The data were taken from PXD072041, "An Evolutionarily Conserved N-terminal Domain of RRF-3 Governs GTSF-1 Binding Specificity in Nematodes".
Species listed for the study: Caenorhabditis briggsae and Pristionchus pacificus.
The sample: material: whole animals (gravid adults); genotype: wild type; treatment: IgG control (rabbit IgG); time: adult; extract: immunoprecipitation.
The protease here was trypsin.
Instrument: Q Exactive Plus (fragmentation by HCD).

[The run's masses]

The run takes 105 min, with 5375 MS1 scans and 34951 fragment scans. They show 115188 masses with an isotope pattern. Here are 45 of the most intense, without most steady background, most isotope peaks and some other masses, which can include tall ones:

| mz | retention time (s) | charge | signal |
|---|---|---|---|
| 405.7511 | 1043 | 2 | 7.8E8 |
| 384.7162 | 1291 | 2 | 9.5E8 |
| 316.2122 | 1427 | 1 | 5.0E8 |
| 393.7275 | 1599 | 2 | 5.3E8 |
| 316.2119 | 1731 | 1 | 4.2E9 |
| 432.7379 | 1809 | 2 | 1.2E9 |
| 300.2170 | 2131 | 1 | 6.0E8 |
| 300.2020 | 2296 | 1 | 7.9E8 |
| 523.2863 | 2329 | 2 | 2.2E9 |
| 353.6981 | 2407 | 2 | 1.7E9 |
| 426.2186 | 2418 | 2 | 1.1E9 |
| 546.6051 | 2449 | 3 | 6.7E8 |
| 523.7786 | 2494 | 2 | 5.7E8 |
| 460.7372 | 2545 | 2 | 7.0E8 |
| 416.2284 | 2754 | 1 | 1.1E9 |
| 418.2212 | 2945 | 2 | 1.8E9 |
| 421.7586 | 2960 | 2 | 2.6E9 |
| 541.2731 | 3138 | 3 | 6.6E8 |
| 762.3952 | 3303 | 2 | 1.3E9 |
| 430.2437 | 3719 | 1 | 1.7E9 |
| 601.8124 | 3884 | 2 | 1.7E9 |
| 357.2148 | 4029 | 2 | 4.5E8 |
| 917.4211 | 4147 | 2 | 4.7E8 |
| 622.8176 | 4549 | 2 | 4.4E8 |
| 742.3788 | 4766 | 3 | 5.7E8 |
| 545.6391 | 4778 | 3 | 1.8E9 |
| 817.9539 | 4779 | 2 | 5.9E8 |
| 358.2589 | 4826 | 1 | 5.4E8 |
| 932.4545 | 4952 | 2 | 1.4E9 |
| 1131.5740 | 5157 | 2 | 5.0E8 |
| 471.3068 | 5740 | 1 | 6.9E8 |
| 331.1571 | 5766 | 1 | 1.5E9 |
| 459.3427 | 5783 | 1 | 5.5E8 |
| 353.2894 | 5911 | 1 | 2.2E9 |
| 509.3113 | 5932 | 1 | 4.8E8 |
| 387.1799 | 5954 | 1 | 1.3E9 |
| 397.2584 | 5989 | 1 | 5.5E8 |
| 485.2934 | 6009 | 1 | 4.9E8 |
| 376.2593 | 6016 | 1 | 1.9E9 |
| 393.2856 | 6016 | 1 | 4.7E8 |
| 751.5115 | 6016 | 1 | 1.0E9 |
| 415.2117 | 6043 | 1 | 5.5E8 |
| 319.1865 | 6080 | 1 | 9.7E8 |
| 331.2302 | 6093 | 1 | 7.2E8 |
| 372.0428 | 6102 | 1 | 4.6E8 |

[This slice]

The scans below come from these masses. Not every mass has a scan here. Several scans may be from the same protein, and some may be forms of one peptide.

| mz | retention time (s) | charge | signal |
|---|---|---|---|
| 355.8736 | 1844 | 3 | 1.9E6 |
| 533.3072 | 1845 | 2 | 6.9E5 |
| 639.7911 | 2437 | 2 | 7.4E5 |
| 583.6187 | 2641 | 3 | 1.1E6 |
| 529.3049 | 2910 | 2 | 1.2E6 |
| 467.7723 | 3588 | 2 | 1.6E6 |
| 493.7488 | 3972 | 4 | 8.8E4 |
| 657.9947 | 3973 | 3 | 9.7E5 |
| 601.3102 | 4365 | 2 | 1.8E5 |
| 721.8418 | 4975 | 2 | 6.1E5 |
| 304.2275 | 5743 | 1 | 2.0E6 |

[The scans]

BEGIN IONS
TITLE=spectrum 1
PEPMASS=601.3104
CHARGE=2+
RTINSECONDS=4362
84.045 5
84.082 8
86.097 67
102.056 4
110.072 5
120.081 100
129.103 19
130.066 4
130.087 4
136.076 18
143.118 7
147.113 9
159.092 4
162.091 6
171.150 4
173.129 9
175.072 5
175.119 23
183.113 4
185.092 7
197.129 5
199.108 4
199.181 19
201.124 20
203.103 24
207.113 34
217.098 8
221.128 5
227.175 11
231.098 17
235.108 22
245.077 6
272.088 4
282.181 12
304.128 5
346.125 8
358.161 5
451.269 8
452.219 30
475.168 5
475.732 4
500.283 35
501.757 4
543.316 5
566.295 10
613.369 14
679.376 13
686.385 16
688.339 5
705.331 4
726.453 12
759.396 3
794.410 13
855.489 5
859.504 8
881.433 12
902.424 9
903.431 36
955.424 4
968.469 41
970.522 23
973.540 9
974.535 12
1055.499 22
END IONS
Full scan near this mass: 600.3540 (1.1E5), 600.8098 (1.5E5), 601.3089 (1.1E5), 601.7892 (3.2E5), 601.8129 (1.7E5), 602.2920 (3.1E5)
Putative IDs:
* TEDELLPIDR at M+1	99%
From: Small ribosomal subunit protein uS5m (WBGene00280344, A0A2A6C177, Pristionchus pacificus)
Ion assignments:
- Imm-E-18, 84.045
- Imm-L/I, 86.097
- Imm-E, 102.056
- y(1), 175.119
- a(2), 203.103
- b(2), 231.098
- b(3), 346.125
- internal DEL, 358.161
- b(4), 475.168
- y(4), 500.283
- y(5), 613.369
- y(6), 726.453
- y(7), 855.489
- y(8), 970.522

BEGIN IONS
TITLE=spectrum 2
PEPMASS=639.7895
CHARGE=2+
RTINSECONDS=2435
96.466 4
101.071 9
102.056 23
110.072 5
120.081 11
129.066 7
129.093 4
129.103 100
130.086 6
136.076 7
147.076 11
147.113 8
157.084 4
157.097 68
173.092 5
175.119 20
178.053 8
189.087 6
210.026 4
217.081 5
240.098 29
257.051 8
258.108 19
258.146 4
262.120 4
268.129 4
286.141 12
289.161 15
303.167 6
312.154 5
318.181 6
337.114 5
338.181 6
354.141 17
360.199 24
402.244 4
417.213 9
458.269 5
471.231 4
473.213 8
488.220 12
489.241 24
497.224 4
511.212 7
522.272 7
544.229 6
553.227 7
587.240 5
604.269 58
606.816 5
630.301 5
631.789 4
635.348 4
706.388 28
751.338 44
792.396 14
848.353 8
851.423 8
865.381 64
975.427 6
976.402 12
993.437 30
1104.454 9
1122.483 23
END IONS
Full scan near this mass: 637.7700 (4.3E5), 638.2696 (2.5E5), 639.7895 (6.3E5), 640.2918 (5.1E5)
Putative IDs:
* GVEQNFDEANR	99%
From: Small ribosomal subunit protein uS5m (WBGene00280344, A0A2A6C177, Pristionchus pacificus)
Ion assignments:
- Imm-Q, 101.071
- Imm-E, 102.056
- Imm-F, 120.081
- a(2), 129.103
- b(2), 157.097
- y(1), 175.119
- internal EQ-18, 240.098
- internal EQ, 258.108
- a(3), 258.146
- internal NF, 262.120
- b(3)-18, 268.129
- b(3), 286.141
- y(2), 289.161
- y(3), 360.199
- y(4)-18, 471.231
- y(8)-18(2+), 488.220
- y(4), 489.241
- y(8)(2+), 497.224
- b(5)-17, 511.212
- y(9)-17(2+), 553.227
- y(5)-17, 587.240
- y(5), 604.269
- y(6), 751.338
- y(7)-17, 848.353
- y(7), 865.381
- y(8)-18, 975.427
- y(8), 993.437
- b(10), 1104.454
- y(9), 1122.483

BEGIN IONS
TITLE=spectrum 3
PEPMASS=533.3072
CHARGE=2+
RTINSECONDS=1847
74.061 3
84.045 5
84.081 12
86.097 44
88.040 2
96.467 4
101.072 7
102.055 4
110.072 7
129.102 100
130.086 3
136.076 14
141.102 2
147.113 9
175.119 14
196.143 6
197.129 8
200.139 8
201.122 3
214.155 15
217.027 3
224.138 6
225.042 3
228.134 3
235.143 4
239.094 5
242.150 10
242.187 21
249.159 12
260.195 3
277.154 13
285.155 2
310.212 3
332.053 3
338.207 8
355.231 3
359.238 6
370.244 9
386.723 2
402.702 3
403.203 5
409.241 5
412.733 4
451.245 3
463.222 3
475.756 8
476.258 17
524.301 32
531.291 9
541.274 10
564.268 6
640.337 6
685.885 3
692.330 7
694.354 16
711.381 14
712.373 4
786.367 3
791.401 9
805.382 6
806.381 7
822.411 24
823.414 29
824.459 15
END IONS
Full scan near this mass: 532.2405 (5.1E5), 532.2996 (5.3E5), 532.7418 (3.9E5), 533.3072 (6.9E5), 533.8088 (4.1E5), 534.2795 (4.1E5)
Putative IDs:
* QLIAVHQEK	98%
From: long-chain-fatty-acid--CoA ligase (WBGene00281865, A0A8R1UY17, Pristionchus pacificus)
Ion assignments:
- Imm-E-18, 84.045
- Imm-K-17, 84.081
- Imm-L/I, 86.097
- a(1), 101.072
- Imm-E, 102.055
- Imm-H, 110.072
- y(1)-18, 129.102
- y(1)-17, 130.086
- y(1), 147.113
- a(2), 214.155
- b(2)-18, 224.138
- b(2), 242.150
- b(3)-17, 338.207
- b(3), 355.231
- b(7)-18(2+), 386.723
- b(4)-17, 409.241
- y(7)(2+), 412.733
- b(8)-18(2+), 451.245
- precursor-18(2+), 524.301
- y(4), 541.274
- y(5), 640.337
- y(6)-17, 694.354
- y(6), 711.381
- y(7), 824.459

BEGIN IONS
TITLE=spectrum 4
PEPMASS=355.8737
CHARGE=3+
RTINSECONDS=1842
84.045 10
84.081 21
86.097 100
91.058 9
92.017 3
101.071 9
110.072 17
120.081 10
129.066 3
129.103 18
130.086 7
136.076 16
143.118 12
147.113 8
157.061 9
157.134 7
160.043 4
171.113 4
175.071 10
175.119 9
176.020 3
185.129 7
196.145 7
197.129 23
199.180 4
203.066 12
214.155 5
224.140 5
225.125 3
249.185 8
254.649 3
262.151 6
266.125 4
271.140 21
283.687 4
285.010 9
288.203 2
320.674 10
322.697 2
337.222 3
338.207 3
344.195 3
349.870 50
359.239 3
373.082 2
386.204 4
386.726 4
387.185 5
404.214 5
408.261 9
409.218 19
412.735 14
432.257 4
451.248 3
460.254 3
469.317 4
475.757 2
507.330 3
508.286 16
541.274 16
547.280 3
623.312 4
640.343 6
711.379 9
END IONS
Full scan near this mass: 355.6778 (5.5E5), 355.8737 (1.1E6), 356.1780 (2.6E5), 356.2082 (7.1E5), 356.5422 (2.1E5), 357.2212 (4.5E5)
Same neutral mass as scan 3, at another charge and at about the same time. Recurring here: that scan's y(1), y(4), y(5), y(6) and y(7)(2+).
Putative IDs:
* QLIAVHQEK	99%
From: long-chain-fatty-acid--CoA ligase (WBGene00281865, A0A8R1UY17, Pristionchus pacificus)
Ion assignments:
- Imm-E-18, 84.045
- Imm-K-17, 84.081
- Imm-L/I, 86.097
- a(1), 101.071
- Imm-H, 110.072
- y(1)-18, 129.103
- y(1)-17, 130.086
- internal AV-28, 143.118
- y(1), 147.113
- internal IA-28, 157.134
- internal AV, 171.113
- internal IA, 185.129
- a(2), 214.155
- b(2)-18, 224.140
- b(2)-17, 225.125
- internal HQ, 266.125
- y(4)(2+), 271.140
- y(5)(2+), 320.674
- b(6)-18(2+), 322.697
- b(3)-18, 337.222
- b(3)-17, 338.207
- precursor-18(3+), 349.870
- y(3)-18, 386.204
- b(7)-18(2+), 386.726
- y(3)-17, 387.185
- y(3), 404.214
- b(4)-18, 408.261
- y(7)(2+), 412.735
- b(8)-18(2+), 451.248
- b(8)(2+), 460.254
- b(5)-18, 507.330
- y(4), 541.274
- y(5)-17, 623.312
- y(5), 640.343
- y(6), 711.379

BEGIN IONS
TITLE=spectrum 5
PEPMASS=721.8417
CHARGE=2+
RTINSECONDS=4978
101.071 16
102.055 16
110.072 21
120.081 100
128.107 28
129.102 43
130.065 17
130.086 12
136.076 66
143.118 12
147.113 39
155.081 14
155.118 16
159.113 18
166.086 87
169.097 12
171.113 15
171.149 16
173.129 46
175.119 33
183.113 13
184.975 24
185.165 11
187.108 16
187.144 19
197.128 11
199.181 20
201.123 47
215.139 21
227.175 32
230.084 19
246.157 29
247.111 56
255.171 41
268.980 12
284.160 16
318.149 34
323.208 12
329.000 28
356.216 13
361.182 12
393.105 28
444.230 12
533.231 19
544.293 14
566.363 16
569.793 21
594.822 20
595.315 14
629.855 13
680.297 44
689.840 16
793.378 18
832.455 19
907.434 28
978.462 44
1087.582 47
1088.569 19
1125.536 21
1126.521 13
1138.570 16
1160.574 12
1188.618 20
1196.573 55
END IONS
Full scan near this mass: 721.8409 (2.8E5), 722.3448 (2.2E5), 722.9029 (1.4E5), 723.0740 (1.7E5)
Putative IDs:
* VM[Oxidation]AFANLFGDDAR	99%
From: Small ribosomal subunit protein uS5m (WBGene00280344, A0A2A6C177, Pristionchus pacificus)
Ion assignments:
- Imm-F, 120.081
- y(1), 175.119
- b(2)-64, 183.113
- y(2), 246.157
- b(2), 247.111
- b(3), 318.149
- y(3), 361.182
- y(5), 533.231
- y(6), 680.297
- precursor-64(2+), 689.840
- y(7), 793.378
- y(8), 907.434
- y(9), 978.462
- y(10), 1125.536
- y(11), 1196.573

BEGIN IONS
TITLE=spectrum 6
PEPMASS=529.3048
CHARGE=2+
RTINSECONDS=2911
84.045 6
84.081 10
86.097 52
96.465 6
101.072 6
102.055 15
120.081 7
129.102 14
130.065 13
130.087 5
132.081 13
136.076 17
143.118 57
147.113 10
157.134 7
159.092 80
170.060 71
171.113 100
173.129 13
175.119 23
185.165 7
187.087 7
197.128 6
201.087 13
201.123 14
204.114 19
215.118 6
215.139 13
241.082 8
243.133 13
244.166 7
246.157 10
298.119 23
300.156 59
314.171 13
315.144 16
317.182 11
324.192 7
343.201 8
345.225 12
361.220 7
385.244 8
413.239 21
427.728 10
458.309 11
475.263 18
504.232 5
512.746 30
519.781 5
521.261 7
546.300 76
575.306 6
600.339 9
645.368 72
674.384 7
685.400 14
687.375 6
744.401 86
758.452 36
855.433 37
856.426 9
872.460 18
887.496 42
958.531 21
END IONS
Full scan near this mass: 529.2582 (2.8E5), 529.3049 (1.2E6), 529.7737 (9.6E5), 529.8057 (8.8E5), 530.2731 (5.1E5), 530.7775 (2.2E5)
Putative IDs:
* VAELVANSVR	99%
From: Small ribosomal subunit protein uS5m (WBGene00280344, A0A2A6C177, Pristionchus pacificus)
Ion assignments:
- Imm-E-18, 84.045
- Imm-L/I, 86.097
- Imm-E, 102.055
- a(2), 143.118
- b(2), 171.113
- y(1), 175.119
- internal AE, 201.087
- internal EL-28, 215.139
- internal EL, 243.133
- b(3), 300.156
- internal AEL, 314.171
- y(3), 361.220
- a(4), 385.244
- b(4), 413.239
- y(4), 475.263
- y(5), 546.300
- y(6), 645.368
- y(7), 758.452
- y(8), 887.496
- y(9), 958.531
Probably co-isolated: WQGNDIVAR (2+), giving y(2) 246.157, b(2) 315.144, y(3) 345.225, y(4) 458.309, y(6) 687.375, y(7) 744.401, y(8) 872.460

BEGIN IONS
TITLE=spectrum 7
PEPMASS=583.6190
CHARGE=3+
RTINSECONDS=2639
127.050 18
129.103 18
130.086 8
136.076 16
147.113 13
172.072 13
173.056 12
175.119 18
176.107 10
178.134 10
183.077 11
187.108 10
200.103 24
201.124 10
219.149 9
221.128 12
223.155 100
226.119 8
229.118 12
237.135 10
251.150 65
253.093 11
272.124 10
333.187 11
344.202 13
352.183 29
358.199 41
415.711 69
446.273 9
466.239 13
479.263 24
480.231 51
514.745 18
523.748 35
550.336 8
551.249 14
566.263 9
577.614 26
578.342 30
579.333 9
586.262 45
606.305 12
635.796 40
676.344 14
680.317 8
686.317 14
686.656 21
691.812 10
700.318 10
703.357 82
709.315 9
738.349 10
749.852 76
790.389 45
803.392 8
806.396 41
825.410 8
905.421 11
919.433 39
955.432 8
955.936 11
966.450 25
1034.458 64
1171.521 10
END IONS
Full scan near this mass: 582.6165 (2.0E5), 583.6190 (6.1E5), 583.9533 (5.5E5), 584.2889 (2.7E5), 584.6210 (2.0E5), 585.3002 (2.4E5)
Putative IDs:
* HIVEVHDESPC[Carbamidomethyl]LGTR	99%
From: long-chain-fatty-acid--CoA ligase (WBGene00281865, A0A8R1UY17, Pristionchus pacificus)
Ion assignments:
- y(1), 175.119
- internal VE-28, 201.124
- a(2), 223.155
- internal VE, 229.118
- internal VH, 237.135
- b(2), 251.150
- internal HD, 253.093
- y(3), 333.187
- y(6)(2+), 352.183
- b(6)(2+), 358.199
- b(7)(2+), 415.711
- y(4), 446.273
- b(4), 479.263
- b(8)(2+), 480.231
- b(9)-18(2+), 514.745
- b(9)(2+), 523.748
- precursor-18(3+), 577.614
- y(10)(2+), 586.262
- y(5), 606.305
- y(11)(2+), 635.796
- y(12)(2+), 700.318
- y(6), 703.357
- y(13)(2+), 749.852
- y(7), 790.389
- y(14)(2+), 806.396
- y(8), 919.433
- y(9), 1034.458
- y(10), 1171.521

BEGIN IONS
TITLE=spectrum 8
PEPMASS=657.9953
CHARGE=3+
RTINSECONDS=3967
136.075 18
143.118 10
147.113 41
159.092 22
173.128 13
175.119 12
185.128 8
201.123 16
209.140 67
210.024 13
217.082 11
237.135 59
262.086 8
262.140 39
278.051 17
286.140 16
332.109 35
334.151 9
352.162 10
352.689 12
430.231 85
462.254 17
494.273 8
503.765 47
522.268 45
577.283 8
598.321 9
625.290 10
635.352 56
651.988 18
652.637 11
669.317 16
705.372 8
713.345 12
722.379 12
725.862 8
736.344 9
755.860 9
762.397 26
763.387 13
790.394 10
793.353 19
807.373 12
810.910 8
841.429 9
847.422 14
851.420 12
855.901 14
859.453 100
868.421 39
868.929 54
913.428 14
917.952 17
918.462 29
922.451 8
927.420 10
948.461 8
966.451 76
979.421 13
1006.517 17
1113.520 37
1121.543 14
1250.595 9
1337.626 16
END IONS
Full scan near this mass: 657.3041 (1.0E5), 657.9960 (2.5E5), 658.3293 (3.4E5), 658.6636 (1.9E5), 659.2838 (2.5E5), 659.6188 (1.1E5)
Putative IDs:
* HVDGLISEDFPGKDTVDK	99%
From: long-chain-fatty-acid--CoA ligase (WBGene00281865, A0A8R1UY17, Pristionchus pacificus)
Ion assignments:
- y(1), 147.113
- internal IS-28, 173.128
- internal IS, 201.123
- a(2), 209.140
- internal SE, 217.082
- b(2), 237.135
- y(2), 262.140
- internal DGL, 286.140
- internal SED, 332.109
- b(3)-18, 334.151
- b(3), 352.162
- b(7)-18(2+), 352.689
- y(8)(2+), 430.231
- y(4), 462.254
- a(5), 494.273
- y(9)(2+), 503.765
- b(5), 522.268
- y(5), 577.283
- internal PGKDTV, 598.321
- b(12)-18(2+), 625.290
- b(6), 635.352
- precursor-18(3+), 651.988
- y(12)(2+), 669.317
- y(6), 705.372
- b(7), 722.379
- y(13)(2+), 725.862
- b(14)(2+), 755.860
- y(7), 762.397
- y(15)(2+), 810.910
- y(8)-18, 841.429
- b(16)-17(2+), 847.422
- b(8), 851.420
- y(8), 859.453
- y(16)(2+), 868.421
- y(16)(2+) isotope, 868.929
- b(17)(2+), 913.428
- y(17)(2+), 917.952
- b(9), 966.451
- y(9), 1006.517
- b(10), 1113.520
- y(10), 1121.543
- y(11), 1250.595
- y(12), 1337.626

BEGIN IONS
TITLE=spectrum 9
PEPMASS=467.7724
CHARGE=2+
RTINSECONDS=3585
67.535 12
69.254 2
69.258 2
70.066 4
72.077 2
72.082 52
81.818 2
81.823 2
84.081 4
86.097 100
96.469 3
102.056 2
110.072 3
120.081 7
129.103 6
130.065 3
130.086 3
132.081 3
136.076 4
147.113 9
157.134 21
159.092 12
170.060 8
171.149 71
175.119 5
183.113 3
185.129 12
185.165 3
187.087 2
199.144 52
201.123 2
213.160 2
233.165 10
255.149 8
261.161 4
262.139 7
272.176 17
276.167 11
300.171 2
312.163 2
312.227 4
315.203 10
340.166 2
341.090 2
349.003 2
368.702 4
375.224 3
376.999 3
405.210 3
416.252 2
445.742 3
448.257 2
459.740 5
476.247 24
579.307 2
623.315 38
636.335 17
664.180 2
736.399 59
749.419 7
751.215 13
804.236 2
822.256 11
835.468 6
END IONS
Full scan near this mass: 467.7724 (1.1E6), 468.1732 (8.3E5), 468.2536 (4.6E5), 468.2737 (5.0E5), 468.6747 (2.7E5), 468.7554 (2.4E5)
Putative IDs:
* VVIFAETR	99%
From: long-chain-fatty-acid--CoA ligase (WBGene00281865, A0A8R1UY17, Pristionchus pacificus)
Ion assignments:
- Imm-V, 72.082
- Imm-L/I, 86.097
- Imm-E, 102.056
- Imm-F, 120.081
- a(2), 171.149
- y(1), 175.119
- internal VI-28, 185.165
- b(2), 199.144
- internal VI, 213.160
- internal IF-28, 233.165
- internal IF, 261.161
- y(2), 276.167
- y(5)(2+), 312.163
- b(3), 312.227
- y(6)(2+), 368.702
- y(3), 405.210
- y(4), 476.247
- y(5), 623.315
- y(6), 736.399
- y(7), 835.468

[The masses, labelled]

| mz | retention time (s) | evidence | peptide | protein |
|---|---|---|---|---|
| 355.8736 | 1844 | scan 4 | QLIAVHQEK | long-chain-fatty-acid--CoA ligase (A0A8R1UY17) |
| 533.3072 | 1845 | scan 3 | QLIAVHQEK | long-chain-fatty-acid--CoA ligase (A0A8R1UY17) |
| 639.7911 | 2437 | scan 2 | GVEQNFDEANR | Small ribosomal subunit protein uS5m (A0A2A6C177) |
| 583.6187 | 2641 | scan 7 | HIVEVHDESPC[Carbamidomethyl]LGTR | long-chain-fatty-acid--CoA ligase (A0A8R1UY17) |
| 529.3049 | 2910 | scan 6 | VAELVANSVR | Small ribosomal subunit protein uS5m (A0A2A6C177) |
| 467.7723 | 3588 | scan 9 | VVIFAETR | long-chain-fatty-acid--CoA ligase (A0A8R1UY17) |
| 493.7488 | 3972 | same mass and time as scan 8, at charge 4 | HVDGLISEDFPGKDTVDK | long-chain-fatty-acid--CoA ligase (A0A8R1UY17) |
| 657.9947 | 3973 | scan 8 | HVDGLISEDFPGKDTVDK | long-chain-fatty-acid--CoA ligase (A0A8R1UY17) |
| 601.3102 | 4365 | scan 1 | TEDELLPIDR at M+1 | Small ribosomal subunit protein uS5m (A0A2A6C177) |
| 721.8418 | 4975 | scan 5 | VM[Oxidation]AFANLFGDDAR | Small ribosomal subunit protein uS5m (A0A2A6C177) |
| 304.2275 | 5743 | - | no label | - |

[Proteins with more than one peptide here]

- Scans 1, 2, 5 and 6: 4 peptides of Small ribosomal subunit protein uS5m (WBGene00280344, A0A2A6C177, Pristionchus pacificus). These scans cover residues 252-264, 350-359, 421-431 and 1125-1134 of its 1263 residues.
- Scans 3, 4, 7, 8 and 9: 4 peptides of long-chain-fatty-acid--CoA ligase (WBGene00281865, A0A8R1UY17, Pristionchus pacificus). These scans cover residues 82-99, 103-126 and 172-179 of its 731 residues.